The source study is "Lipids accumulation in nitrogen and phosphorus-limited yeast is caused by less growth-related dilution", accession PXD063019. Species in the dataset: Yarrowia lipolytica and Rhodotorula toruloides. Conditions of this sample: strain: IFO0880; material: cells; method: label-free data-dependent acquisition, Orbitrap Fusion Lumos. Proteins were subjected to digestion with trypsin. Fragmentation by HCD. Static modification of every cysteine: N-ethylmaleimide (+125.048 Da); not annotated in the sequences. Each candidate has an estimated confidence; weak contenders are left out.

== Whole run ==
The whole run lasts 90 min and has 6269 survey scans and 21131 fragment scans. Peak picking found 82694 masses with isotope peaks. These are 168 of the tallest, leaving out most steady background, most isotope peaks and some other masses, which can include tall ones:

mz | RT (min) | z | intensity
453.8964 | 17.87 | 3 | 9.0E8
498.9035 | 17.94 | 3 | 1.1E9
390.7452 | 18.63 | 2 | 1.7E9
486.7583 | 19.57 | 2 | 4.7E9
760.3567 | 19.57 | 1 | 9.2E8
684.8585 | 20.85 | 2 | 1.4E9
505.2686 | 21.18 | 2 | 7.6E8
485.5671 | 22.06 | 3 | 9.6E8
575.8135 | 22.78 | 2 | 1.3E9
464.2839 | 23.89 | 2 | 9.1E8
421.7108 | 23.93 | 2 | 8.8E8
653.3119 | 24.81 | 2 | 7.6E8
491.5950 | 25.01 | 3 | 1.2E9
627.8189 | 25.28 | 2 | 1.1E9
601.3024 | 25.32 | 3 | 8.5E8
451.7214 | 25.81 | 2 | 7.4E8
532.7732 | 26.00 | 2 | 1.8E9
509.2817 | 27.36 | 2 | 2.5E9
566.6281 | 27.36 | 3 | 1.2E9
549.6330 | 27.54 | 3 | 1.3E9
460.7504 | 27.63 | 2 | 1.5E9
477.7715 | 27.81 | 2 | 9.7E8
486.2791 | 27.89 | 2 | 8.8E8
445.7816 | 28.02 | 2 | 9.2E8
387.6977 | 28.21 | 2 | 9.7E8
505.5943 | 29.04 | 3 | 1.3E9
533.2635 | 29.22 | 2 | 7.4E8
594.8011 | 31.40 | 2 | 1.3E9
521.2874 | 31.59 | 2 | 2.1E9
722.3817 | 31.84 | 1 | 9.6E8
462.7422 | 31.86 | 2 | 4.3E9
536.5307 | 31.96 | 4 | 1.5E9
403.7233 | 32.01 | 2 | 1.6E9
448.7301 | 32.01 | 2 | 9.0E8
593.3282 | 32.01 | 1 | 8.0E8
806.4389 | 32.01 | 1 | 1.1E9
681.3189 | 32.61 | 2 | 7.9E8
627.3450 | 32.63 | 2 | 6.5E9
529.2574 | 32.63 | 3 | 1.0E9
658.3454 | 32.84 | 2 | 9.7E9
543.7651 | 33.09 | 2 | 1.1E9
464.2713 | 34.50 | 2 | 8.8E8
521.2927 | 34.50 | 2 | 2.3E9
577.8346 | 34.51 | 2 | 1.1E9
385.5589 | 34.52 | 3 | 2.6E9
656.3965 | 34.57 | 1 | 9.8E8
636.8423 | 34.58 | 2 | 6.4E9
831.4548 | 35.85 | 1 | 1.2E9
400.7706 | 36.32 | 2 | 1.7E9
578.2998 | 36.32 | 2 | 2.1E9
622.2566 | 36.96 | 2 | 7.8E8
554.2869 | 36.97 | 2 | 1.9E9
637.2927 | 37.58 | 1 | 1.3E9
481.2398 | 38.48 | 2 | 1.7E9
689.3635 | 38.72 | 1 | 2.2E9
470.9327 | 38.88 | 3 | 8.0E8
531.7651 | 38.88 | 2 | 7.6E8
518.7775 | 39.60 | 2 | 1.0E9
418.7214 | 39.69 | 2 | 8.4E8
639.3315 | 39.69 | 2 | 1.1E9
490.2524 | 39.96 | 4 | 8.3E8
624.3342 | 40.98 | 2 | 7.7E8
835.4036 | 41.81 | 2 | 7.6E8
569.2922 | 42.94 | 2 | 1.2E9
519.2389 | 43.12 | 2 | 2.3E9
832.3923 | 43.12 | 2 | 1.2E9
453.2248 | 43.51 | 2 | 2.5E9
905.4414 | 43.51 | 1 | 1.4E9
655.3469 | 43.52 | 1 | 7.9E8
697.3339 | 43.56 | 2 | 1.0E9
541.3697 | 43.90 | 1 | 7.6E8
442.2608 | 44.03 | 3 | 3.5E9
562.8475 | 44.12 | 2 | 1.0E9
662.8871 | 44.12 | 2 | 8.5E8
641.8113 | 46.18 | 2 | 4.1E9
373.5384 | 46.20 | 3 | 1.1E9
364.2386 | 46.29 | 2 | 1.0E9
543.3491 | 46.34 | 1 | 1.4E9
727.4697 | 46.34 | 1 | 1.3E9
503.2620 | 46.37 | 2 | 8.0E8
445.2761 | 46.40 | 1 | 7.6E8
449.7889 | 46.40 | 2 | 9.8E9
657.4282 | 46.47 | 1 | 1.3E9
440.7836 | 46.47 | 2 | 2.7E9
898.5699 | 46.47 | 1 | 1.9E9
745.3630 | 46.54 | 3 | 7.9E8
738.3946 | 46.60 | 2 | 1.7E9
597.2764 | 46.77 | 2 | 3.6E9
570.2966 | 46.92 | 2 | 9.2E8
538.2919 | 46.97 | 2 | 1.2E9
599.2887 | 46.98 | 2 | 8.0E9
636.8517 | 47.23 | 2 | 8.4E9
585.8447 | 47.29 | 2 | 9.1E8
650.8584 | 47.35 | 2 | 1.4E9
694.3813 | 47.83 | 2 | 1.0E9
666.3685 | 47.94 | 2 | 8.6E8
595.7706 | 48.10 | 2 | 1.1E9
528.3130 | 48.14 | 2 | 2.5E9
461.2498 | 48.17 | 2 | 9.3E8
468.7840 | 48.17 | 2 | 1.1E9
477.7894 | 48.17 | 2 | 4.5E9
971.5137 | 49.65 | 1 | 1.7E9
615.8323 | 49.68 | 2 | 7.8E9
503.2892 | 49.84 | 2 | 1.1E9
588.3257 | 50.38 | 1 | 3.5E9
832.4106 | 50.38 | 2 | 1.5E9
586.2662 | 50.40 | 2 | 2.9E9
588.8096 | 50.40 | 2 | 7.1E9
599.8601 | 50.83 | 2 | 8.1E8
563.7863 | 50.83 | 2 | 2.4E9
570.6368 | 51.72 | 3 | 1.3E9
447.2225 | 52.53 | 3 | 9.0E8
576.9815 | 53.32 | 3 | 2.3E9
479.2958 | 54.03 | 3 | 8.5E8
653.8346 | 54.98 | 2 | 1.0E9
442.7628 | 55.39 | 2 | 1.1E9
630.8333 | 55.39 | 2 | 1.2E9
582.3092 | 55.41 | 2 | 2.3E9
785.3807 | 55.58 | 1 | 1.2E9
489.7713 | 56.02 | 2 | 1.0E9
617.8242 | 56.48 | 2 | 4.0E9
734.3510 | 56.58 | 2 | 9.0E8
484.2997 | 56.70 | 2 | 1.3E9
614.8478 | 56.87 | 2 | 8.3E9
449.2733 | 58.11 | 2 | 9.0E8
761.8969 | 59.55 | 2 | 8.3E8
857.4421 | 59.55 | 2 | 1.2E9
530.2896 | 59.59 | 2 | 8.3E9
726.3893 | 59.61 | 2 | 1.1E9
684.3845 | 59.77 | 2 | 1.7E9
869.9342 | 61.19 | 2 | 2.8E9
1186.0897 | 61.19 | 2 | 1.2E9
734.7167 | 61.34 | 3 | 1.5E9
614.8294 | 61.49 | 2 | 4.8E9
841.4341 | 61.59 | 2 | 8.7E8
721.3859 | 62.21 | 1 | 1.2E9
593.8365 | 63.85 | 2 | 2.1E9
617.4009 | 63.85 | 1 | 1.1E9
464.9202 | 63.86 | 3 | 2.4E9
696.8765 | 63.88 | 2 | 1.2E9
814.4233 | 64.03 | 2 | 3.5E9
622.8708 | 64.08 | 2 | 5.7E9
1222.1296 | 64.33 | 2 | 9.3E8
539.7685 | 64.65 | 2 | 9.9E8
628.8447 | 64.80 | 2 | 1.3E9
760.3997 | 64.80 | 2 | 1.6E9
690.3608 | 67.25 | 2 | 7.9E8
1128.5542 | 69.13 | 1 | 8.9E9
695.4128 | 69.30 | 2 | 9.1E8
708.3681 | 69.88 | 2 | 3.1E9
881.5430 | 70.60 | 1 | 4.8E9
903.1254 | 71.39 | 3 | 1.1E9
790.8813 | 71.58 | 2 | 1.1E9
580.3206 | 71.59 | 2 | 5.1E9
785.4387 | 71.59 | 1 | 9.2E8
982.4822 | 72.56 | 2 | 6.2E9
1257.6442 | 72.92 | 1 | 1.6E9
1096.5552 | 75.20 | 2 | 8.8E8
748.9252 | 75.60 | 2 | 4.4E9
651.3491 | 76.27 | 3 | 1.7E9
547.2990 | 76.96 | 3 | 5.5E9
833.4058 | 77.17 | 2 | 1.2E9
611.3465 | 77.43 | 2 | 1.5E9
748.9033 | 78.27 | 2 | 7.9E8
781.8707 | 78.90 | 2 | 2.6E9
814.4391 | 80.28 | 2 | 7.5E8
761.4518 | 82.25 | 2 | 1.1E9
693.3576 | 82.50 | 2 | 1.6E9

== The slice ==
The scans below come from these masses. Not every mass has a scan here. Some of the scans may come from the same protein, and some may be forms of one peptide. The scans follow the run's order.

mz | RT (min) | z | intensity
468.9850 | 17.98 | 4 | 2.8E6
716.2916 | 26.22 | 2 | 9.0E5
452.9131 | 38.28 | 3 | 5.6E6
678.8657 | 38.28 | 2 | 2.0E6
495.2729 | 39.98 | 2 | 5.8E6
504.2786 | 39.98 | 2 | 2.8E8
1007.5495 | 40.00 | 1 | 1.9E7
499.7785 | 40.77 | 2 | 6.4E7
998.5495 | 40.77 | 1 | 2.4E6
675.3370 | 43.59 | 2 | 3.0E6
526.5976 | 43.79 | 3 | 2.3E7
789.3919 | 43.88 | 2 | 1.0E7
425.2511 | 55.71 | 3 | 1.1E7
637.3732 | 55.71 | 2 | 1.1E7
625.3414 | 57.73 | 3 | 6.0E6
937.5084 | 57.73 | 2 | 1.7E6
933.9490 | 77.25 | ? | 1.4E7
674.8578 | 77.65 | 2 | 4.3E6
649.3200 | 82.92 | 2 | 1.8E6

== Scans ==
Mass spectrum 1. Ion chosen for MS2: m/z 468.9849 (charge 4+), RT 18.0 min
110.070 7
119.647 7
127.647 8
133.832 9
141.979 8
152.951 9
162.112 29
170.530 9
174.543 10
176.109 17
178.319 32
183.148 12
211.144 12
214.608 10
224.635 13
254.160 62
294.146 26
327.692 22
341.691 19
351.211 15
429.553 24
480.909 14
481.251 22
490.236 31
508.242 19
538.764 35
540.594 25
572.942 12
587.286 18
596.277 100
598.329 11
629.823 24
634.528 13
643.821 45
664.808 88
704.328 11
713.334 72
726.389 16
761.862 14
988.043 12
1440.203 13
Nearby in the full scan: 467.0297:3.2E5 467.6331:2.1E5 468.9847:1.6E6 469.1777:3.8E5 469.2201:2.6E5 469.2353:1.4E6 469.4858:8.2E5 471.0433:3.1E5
Peaks accounted for:
490.236 → y6
587.286 → y7 +P
294.146 → y7^2
481.251 → y10^2 +RFA
538.764 → y11^2 +D
596.277 → y12^2 +D
664.808 → y13^2 +H
713.334 → y14^2 +P
761.862 → y15^2 +P
508.242 → y15^3
540.594 → y16^3 +P
572.942 → y17^3 +P
254.160 → b2 +RP
351.211 → b3 +P
176.109 → b3^2
224.635 → b4^2 +P
341.691 → b6^2 +PH
643.821 → b11^2
429.553 → b11^3
480.909 → b13^3 +PG
704.328 → y14-H2O^2
110.070 → imm H
Top candidate: RPPPPHDDRFAPGGGSGR, secure

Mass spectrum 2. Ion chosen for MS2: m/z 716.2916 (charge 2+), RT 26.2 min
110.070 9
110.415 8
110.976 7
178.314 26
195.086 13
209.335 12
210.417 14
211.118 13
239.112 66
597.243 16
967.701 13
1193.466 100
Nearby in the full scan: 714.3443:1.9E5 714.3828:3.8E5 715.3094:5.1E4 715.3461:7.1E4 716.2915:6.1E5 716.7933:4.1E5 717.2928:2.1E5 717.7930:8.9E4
Peaks accounted for:
239.112 → b2 +TH
1193.466 → b11
597.243 → b11^2
211.118 → a2
195.086 → int HG
110.070 → imm H
Top candidate: THPEMQGMSHGGY, uncertain

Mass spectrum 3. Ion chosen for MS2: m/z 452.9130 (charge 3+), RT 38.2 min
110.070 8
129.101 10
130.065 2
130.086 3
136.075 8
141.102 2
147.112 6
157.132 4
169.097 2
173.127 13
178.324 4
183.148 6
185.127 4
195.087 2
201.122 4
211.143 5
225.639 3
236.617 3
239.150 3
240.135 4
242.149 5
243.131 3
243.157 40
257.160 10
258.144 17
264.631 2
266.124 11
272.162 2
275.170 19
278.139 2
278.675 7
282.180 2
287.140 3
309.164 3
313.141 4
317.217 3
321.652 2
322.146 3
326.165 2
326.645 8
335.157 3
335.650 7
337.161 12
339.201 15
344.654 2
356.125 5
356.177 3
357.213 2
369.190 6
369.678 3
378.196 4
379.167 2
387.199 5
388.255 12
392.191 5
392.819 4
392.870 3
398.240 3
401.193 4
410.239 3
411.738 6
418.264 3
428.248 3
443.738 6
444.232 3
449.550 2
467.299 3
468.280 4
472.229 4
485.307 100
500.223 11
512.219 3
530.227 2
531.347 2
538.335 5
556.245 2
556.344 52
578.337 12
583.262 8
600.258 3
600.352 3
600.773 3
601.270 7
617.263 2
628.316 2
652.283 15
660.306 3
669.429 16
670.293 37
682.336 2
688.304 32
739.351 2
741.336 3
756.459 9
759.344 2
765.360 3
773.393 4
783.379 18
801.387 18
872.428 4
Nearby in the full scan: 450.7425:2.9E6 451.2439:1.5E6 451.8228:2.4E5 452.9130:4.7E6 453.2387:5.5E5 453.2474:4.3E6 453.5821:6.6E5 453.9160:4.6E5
Peaks accounted for:
147.112 → y1 +K
275.170 → y2 +Q
388.255 → y3 +L
485.307 → y4 +P
243.157 → y4^2
556.344 → y5 +A
278.675 → y5^2
669.429 → y6 +L
756.459 → y7 +S
266.124 → b3 +AGH
337.161 → b4 +A
500.223 → b5 +Y
601.270 → b6 +T
688.304 → b7 +S
344.654 → b7^2
801.387 → b8 +L
401.193 → b8^2
872.428 → b9 +A
129.101 → y1-H2O
130.086 → y1-NH3
257.160 → y2-H2O
258.144 → y2-NH3
467.299 → y4-H2O
468.280 → y4-NH3
583.262 → b6-H2O
670.293 → b7-H2O
335.650 → b7-H2O^2
783.379 → b8-H2O
392.191 → b8-H2O^2
309.164 → a4
472.229 → a5
660.306 → a7
773.393 → a8
141.102 → int AP-CO
157.132 → int LA-CO
169.097 → int AP
173.127 → int SL-CO
183.148 → int PL-CO
185.127 → int LA
195.087 → int GH
201.122 → int SL
211.143 → int PL
242.149 → int LQ
282.180 → int LAP
339.201 → int PLQ
410.239 → int APLQ
110.070 → imm H
136.075 → imm Y
Top candidate: AGHAYTSLAPLQK, secure

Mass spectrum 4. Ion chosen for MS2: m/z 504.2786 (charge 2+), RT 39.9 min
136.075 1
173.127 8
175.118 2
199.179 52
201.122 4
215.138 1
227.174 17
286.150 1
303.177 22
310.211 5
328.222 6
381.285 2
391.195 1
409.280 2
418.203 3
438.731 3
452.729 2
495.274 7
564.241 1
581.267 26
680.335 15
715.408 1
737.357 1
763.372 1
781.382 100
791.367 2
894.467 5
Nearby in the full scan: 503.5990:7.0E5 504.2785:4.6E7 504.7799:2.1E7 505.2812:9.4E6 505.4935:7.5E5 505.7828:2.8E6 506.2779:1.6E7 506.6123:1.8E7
Peaks accounted for:
175.118 → y1 +R
303.177 → y2 +Q
418.203 → y3 +D
581.267 → y4 +Y
680.335 → y5 +V
781.382 → y6 +T
391.195 → y6^2
894.467 → y7 +I
227.174 → b2 +LI
328.222 → b3 +T
286.150 → y2-NH3
564.241 → y4-NH3
763.372 → y6-H2O
438.731 → y7-H2O^2
310.211 → b3-H2O
409.280 → b4-H2O
199.179 → a2
495.274 → precursor-H2O^2
173.127 → int TV-CO
201.122 → int TV
215.138 → int IT
136.075 → imm Y
Top candidate: LITVYDQR, secure

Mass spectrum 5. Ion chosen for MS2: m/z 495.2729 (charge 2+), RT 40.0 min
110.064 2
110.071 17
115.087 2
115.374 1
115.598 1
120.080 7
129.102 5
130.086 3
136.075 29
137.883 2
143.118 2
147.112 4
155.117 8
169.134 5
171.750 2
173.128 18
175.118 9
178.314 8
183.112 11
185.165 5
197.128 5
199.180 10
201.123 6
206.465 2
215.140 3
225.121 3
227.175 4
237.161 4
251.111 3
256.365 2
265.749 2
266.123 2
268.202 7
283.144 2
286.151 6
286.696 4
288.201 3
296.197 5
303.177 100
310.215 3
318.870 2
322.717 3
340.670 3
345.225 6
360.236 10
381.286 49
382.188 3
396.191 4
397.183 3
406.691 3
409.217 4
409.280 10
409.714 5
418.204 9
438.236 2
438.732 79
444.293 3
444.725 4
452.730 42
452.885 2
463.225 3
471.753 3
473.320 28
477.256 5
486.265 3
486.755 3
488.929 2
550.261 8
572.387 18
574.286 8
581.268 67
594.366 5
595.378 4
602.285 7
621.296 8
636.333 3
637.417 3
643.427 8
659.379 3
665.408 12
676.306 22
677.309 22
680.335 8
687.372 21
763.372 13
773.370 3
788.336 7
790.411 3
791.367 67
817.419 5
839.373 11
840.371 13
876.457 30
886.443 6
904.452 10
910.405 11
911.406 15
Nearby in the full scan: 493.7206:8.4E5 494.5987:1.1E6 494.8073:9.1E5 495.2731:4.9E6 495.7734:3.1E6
Compared with scan 4, this peptide measures about 18.01 Da lighter. Shared peaks include that scan's b2, y1, y2, y3, y4 and y5. Shifted by that mass, divided by the ion's charge: that scan's b3 to 310.215, y6 to 763.372, y6^2 to 382.188, y7 to 876.457.
Peaks accounted for:
175.118 → y1 +R
303.177 → y2 +Q
418.204 → y3 +D
581.268 → y4 +Y
680.335 → y5 +V
340.670 → y5^2
763.372 → y6 +T(-h2o)
382.188 → y6^2
876.457 → y7 +I
438.732 → y7^2
227.175 → b2 +LI
310.215 → b3 +T(-h2o)
409.280 → b4 +V
687.372 → b6 +YD
286.151 → y2-NH3
199.180 → a2
381.286 → a4
659.379 → a6
486.265 → precursor-H2O^2
296.197 → int IT(-h2o)V
136.075 → imm Y
Top candidate: LIT(-h2o)VYDQR, probable

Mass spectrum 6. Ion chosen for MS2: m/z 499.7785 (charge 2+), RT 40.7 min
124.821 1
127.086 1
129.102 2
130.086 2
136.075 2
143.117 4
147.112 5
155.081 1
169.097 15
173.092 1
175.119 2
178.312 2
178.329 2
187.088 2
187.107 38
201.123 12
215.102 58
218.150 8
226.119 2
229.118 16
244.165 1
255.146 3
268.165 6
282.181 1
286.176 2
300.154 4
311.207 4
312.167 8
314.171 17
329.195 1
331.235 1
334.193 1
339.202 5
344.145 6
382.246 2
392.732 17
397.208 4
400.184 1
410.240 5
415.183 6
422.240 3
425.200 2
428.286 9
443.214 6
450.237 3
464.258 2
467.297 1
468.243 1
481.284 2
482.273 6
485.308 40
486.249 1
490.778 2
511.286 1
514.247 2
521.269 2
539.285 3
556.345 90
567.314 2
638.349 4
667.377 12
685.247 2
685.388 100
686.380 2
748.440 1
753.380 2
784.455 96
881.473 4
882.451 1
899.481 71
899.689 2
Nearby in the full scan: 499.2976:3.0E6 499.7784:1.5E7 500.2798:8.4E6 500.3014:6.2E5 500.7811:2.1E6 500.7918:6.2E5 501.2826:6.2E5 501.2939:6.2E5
Peaks accounted for:
147.112 → y1 +K
218.150 → y2 +A
331.235 → y3 +L
428.286 → y4 +P
485.308 → y5 +G
556.345 → y6 +A
685.388 → y7 +E
784.455 → y8 +V
392.732 → y8^2
899.481 → y9 +D
215.102 → b2 +VD
314.171 → b3 +V
443.214 → b4 +E
514.247 → b5 +A
129.102 → y1-H2O
130.086 → y1-NH3
201.123 → y2-NH3
667.377 → y7-H2O
334.193 → y7-H2O^2
881.473 → y9-H2O
882.451 → y9-NH3
425.200 → b4-H2O
187.107 → a2
286.176 → a3
490.778 → precursor-H2O^2
127.086 → int GP-CO
155.081 → int GP
226.119 → int AGP
229.118 → int VE
268.165 → int GPL
282.181 → int PLA
300.154 → int VEA
339.202 → int AGPL
344.145 → int DVE
415.183 → int DVEA
Top candidate: VDVEAGPLAK, secure

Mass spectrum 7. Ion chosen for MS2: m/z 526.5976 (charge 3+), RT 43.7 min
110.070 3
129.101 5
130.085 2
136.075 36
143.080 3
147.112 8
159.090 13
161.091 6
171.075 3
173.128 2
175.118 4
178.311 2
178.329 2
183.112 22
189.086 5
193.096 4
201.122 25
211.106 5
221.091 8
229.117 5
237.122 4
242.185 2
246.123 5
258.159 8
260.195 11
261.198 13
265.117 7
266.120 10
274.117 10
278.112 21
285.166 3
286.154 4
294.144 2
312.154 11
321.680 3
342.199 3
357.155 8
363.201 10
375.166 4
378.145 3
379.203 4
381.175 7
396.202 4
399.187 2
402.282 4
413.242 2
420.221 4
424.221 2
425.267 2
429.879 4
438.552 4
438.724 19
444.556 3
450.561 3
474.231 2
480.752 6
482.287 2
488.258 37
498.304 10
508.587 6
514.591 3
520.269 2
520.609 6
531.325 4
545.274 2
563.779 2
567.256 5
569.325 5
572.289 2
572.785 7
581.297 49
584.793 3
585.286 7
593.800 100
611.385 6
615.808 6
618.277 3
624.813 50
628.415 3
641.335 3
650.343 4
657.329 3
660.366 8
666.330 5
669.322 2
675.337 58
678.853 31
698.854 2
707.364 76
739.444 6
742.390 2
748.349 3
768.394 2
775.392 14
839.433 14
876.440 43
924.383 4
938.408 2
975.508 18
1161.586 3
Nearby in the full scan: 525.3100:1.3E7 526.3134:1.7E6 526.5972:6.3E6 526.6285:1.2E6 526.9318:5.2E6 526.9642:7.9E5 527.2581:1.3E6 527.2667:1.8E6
Peaks accounted for:
147.112 → y1 +K
402.282 → y3 +VR
531.325 → y4 +E
660.366 → y5 +E
775.392 → y6 +D
876.440 → y7 +T
438.724 → y7^2
975.508 → y8 +V
488.258 → y8^2
1161.586 → y9 +W
581.297 → y9^2
624.813 → y10^2 +S
675.337 → y11^2 +T
450.561 → y11^3
229.117 → b2 +EV
129.101 → y1-H2O
130.085 → y1-NH3
321.680 → y5-H2O^2
572.289 → y9-H2O^2
572.785 → y9-NH3^2
615.808 → y10-H2O^2
666.330 → y11-H2O^2
211.106 → b2-H2O
312.154 → b3-H2O
399.187 → b4-H2O
201.122 → a2
161.091 → int TS-CO
171.075 → int TS-H2O
189.086 → int TS
246.123 → int SW-CO
258.159 → int WV-CO
274.117 → int SW
286.154 → int WV
357.155 → int TSW-H2O
375.166 → int TSW
474.231 → int VTSW
159.090 → imm W
Top candidate: EVTSWVTDEEVRK, secure

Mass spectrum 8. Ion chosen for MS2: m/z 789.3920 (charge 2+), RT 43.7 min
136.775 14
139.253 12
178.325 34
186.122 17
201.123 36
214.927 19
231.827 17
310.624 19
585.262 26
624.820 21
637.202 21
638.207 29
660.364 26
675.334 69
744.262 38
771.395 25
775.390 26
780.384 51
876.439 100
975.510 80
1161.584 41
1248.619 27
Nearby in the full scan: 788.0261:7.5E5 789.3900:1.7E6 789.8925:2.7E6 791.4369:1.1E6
The same neutral mass as scan 7, at another charge and at about the same time. Shared peaks include scan 7's y5, y6, y7, y8, y9 and y11^2.
Peaks accounted for:
660.364 → y5
775.390 → y6 +D
876.439 → y7 +T
975.510 → y8 +V
1161.584 → y9 +W
1248.619 → y10 +S
675.334 → y11^2 +T
585.262 → b5-H2O
201.123 → a2
780.384 → precursor-H2O^2
Top candidate: EVTSWVTDEEVRK, secure

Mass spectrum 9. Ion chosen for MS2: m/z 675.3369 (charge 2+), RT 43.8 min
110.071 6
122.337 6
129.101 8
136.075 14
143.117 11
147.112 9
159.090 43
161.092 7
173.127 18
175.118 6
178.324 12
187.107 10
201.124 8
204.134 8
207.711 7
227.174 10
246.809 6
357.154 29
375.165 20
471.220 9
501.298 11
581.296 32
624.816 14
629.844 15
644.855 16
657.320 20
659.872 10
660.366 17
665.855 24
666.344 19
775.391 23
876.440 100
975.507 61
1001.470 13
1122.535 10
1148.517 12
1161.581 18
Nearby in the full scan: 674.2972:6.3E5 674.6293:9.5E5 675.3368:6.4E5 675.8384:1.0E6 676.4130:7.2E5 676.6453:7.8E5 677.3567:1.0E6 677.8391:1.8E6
Against scan 8, this peptide measures about 228.11 Da lighter. Shared peaks include scan 8's y5, y6, y7, y8 and y9.
Peaks accounted for:
147.112 → y1 +K
660.366 → y5
775.391 → y6 +D
876.440 → y7 +T
975.507 → y8 +V
1161.581 → y9 +W
581.296 → y9^2
624.816 → y10^2 +S
375.165 → b3 +TSW
129.101 → y1-H2O
357.154 → b3-H2O
161.092 → a2
173.127 → int VT-CO
201.124 → int VT
159.090 → imm W
Top candidate: TSWVTDEEVRK, secure

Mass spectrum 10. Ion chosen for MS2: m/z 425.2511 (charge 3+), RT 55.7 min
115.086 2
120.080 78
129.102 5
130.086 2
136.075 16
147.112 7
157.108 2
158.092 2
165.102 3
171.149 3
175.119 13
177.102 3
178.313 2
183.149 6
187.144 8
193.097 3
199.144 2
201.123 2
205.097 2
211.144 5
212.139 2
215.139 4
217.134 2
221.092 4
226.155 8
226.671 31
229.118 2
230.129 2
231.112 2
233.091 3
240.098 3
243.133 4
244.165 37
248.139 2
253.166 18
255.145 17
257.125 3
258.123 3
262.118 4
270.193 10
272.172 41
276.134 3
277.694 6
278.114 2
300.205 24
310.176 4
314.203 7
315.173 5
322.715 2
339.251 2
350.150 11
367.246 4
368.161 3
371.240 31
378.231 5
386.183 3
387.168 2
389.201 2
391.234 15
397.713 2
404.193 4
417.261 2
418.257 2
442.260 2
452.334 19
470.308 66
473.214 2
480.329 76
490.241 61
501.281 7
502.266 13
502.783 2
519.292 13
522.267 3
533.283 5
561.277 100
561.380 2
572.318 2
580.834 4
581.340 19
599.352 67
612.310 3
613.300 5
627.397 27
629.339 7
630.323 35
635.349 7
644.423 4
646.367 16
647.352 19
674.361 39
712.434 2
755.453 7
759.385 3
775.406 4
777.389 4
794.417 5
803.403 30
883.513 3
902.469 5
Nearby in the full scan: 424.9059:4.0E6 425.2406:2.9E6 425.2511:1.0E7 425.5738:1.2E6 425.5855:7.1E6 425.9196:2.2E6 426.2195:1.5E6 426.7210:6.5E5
Peaks accounted for:
147.112 → y1 +K
244.165 → y2 +P
391.234 → y3 +F
519.292 → y4 +Q
647.352 → y5 +Q
794.417 → y6 +F
397.713 → y6^2
502.783 → y8^2 +PL
580.834 → y9^2 +R
270.193 → b2 +LR
367.246 → b3 +P
480.329 → b4 +L
627.397 → b5 +F
314.203 → b5^2
755.453 → b6 +Q
378.231 → b6^2
883.513 → b7 +Q
442.260 → b7^2
129.102 → y1-H2O
130.086 → y1-NH3
226.155 → y2-H2O
501.281 → y4-H2O
502.266 → y4-NH3
630.323 → y5-NH3
777.389 → y6-NH3
389.201 → y6-NH3^2
572.318 → y9-NH3^2
253.166 → b2-NH3
175.119 → b3-H2O^2
339.251 → a3
452.334 → a4
404.193 → int FQQ
120.080 → imm F
Top candidate: LRPLFQQFPK, secure
Probably mixed in: RFADALEVVPR, charge 3, m/z 424.91; its peaks: y2 272.172, y3 371.240, y4 470.308, b4 490.241, b5 561.277, y5 599.352, b6 674.361, y6 712.434, b7 803.403, b8 902.469

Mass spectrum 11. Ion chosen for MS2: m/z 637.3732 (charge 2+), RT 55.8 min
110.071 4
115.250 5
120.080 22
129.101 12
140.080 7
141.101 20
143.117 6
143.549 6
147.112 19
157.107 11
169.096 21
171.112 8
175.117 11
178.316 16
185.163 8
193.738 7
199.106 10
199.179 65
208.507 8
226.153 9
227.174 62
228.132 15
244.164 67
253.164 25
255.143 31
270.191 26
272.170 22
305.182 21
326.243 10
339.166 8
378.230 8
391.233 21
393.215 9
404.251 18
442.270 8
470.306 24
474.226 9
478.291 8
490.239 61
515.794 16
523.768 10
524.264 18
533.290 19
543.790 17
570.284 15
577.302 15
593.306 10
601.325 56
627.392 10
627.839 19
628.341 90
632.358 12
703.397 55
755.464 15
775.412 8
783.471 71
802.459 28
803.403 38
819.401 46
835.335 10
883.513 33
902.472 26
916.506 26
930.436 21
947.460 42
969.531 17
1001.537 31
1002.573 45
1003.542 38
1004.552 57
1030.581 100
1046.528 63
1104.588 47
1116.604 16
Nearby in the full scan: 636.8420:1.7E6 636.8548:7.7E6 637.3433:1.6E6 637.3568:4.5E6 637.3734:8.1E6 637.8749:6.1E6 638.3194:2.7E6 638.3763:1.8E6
Same neutral mass as scan 10, at another charge and at about the same time. The peaks in common include scan 10's b2, b5, b6, b6^2, b7, y1, y2 and y3.
Peaks accounted for:
147.112 → y1 +K
244.164 → y2 +P
391.233 → y3 +F
1004.552 → y8
270.191 → b2 +LR
627.392 → b5 +PLF
755.464 → b6 +Q
378.230 → b6^2
883.513 → b7 +Q
1030.581 → b8 +F
515.794 → b8^2
129.101 → y1-H2O
226.153 → y2-H2O
253.164 → b2-NH3
120.080 → imm F
Top candidate: LRPLFQQFPK, secure
Probably mixed in: RFADALEVVPR, charge 2, m/z 636.86; its peaks: y1 175.117, y2 272.170, y4 470.306, b4 490.239, y7 783.471, b7 803.403, b8 902.472, y9 969.531, b9 1001.537, y10 1116.604

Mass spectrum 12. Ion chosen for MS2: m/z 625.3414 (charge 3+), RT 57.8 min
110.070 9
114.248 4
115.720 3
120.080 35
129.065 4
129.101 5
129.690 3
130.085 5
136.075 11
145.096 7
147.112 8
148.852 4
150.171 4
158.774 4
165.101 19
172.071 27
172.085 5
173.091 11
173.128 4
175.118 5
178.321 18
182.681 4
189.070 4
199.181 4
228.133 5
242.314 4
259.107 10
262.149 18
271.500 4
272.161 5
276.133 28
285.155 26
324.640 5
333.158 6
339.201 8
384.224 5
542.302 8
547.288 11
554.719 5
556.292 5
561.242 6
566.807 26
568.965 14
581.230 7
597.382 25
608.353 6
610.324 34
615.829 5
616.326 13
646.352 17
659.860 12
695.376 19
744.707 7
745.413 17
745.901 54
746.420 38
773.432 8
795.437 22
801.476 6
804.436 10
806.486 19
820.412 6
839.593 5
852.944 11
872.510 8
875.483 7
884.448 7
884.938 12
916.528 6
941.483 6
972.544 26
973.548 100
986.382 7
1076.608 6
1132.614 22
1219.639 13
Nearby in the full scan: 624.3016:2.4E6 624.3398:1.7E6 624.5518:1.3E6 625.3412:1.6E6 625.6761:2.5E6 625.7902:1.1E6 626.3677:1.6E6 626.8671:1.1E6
Peaks accounted for:
147.112 → y1 +K
806.486 → y7
1132.614 → y10 +PND
566.807 → y10^2
1219.639 → y11 +S
610.324 → y11^2
659.860 → y12^2 +V
695.376 → y13^2 +A
745.901 → y14^2 +T
795.437 → y15^2 +V
172.071 → b2 +GN
285.155 → b3 +L
384.224 → b4 +V
129.101 → y1-H2O
130.085 → y1-NH3
272.161 → int VTA
110.070 → imm H
Top candidate: GNLVTAVSPNDPAHQILK, secure
Probably mixed in: FQGGIVVAVDSR, charge 2, m/z 624.34; its peaks: y1 175.118, y2 262.149, b2 276.133, b3 333.158, y6 646.352, y7 745.413, y10 972.544

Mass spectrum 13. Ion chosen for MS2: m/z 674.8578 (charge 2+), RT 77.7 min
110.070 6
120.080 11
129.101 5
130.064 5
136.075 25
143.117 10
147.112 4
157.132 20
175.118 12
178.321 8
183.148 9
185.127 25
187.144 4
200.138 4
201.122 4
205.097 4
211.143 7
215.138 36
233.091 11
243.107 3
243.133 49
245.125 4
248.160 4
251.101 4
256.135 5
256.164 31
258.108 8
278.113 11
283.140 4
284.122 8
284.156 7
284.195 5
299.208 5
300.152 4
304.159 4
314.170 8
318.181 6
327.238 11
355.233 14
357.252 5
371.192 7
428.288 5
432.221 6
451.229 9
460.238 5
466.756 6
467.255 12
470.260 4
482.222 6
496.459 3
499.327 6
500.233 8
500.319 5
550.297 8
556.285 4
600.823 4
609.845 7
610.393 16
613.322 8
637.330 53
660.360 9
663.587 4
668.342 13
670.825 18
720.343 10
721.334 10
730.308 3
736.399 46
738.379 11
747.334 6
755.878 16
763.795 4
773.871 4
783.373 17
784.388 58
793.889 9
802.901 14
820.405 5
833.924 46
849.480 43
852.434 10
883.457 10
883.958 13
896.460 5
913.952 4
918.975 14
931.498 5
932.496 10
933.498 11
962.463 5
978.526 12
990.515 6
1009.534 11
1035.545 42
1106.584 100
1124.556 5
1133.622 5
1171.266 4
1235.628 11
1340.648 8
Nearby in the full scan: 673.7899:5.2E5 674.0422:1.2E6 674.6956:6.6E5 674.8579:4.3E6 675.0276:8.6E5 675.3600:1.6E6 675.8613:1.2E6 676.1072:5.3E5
Peaks accounted for:
175.118 → y1 +R
304.159 → y2 +E
451.229 → y3 +F
550.297 → y4 +V
637.330 → y5 +S
736.399 → y6 +V
849.480 → y7 +L
978.526 → y8 +E
1035.545 → y9 +G
1106.584 → y10 +A
1235.628 → y11 +E
243.133 → b2 +LE
314.170 → b3 +A
371.192 → b4 +G
500.233 → b5 +E
613.322 → b6 +L
482.222 → b5-H2O
215.138 → a2
258.108 → int EAG
120.080 → imm F
Top candidate: LEAGELVSVFER, secure

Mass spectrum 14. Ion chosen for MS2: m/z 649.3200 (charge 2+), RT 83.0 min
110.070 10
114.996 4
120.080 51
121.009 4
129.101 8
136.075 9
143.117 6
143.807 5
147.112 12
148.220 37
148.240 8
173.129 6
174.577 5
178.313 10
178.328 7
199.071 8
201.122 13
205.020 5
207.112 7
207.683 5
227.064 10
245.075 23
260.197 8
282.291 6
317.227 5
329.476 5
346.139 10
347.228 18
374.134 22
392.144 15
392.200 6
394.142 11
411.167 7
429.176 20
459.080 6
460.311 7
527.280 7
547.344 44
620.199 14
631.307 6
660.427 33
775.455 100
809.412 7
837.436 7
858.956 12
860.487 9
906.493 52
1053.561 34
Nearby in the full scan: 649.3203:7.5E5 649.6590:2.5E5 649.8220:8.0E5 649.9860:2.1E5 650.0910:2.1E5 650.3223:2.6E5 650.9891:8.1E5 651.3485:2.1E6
Peaks accounted for:
147.112 → y1 +K
260.197 → y2 +L
347.228 → y3 +S
460.311 → y4 +L
547.344 → y5 +S
660.427 → y6 +I
775.455 → y7 +D
906.493 → y8 +M
1053.561 → y9 +F
527.280 → y9^2
245.075 → b2 +ED
392.144 → b3 +F
129.101 → y1-H2O
227.064 → b2-H2O
374.134 → b3-H2O
620.199 → b5-H2O
173.129 → int IS-CO
201.122 → int IS
394.142 → int DFM
120.080 → imm F
Top candidate: EDFMDISLSLK, secure

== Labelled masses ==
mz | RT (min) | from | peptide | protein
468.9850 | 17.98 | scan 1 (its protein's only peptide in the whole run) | RPPPPHDDRFAPGGGSGR | BY PROTMAP: gi|472585162|gb|EMS22728.1| microfibrillar-associated protein 1 [Rhodosporidium toruloides NP11] gi|647400072|emb|CDR45177.1| RHTO0S10e06150g1_1 [Rhodosporidium toruloides] (A0A0K3CFS8) (rests on one peptide)
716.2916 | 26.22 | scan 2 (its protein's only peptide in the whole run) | THPEMQGMSHGGY (uncertain) | tRNA (adenine(58)-N(1))-methyltransferase non-catalytic subunit TRM6 (A0A0K3C818), if the peptide is right (rests on one peptide)
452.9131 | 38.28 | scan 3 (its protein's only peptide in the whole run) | AGHAYTSLAPLQK | GDSL/SGNH-like Acyl-Esterase family found in Pmr5 and Cas1p-domain containing protein (A0A2S9ZYL2) (rests on one peptide)
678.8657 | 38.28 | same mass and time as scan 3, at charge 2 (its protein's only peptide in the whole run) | AGHAYTSLAPLQK | GDSL/SGNH-like Acyl-Esterase family found in Pmr5 and Cas1p-domain containing protein (A0A2S9ZYL2) (rests on one peptide)
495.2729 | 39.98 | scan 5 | LIT(-h2o)VYDQR | Activator of Hsp90 ATPase (A0A0K3CHM7)
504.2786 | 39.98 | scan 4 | LITVYDQR | Activator of Hsp90 ATPase (A0A0K3CHM7)
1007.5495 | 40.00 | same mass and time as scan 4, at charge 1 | LITVYDQR | Activator of Hsp90 ATPase (A0A0K3CHM7)
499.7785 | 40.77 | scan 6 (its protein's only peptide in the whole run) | VDVEAGPLAK | Proteophosphoglycan ppg4 (A0A2T0A478) (rests on one peptide)
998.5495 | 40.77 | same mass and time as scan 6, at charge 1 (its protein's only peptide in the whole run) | VDVEAGPLAK | Proteophosphoglycan ppg4 (A0A2T0A478) (rests on one peptide)
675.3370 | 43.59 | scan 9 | TSWVTDEEVRK | Putative cytoplasm protein (A0A2T0A4N2)
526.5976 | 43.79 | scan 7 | EVTSWVTDEEVRK | Putative cytoplasm protein (A0A2T0A4N2)
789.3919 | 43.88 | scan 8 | EVTSWVTDEEVRK | Putative cytoplasm protein (A0A2T0A4N2)
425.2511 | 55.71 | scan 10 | LRPLFQQFPK | Activator of Hsp90 ATPase (A0A0K3CHM7)
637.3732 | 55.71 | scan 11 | LRPLFQQFPK | Activator of Hsp90 ATPase (A0A0K3CHM7)
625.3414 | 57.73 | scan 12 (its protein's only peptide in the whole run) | GNLVTAVSPNDPAHQILK | Mitochondrial inner membrane protease subunit (A0A0K3C8Z7) (rests on one peptide)
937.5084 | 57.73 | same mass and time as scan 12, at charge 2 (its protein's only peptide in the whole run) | GNLVTAVSPNDPAHQILK | Mitochondrial inner membrane protease subunit (A0A0K3C8Z7) (rests on one peptide)
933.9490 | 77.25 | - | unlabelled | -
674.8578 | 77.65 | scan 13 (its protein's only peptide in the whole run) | LEAGELVSVFER | Proteophosphoglycan ppg4 (A0A0K3C5Q5) (rests on one peptide)
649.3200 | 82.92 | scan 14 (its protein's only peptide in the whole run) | EDFMDISLSLK | ubiquitinyl hydrolase 1 (A0A0K3C824) (rests on one peptide)

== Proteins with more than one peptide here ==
- Scans 4, 5, 10 and 11: 2 peptides of Activator of Hsp90 ATPase (FGENESH: predicted gene_7.388, A0A0K3CHM7). These scans cover residues 59-66 and 128-137 of its 326 residues.
- Scans 7, 8 and 9: 2 peptides of Putative cytoplasm protein (AAT19DRAFT_15732, A0A2T0A4N2). These scans cover residues 813-825 of its 1108 residues.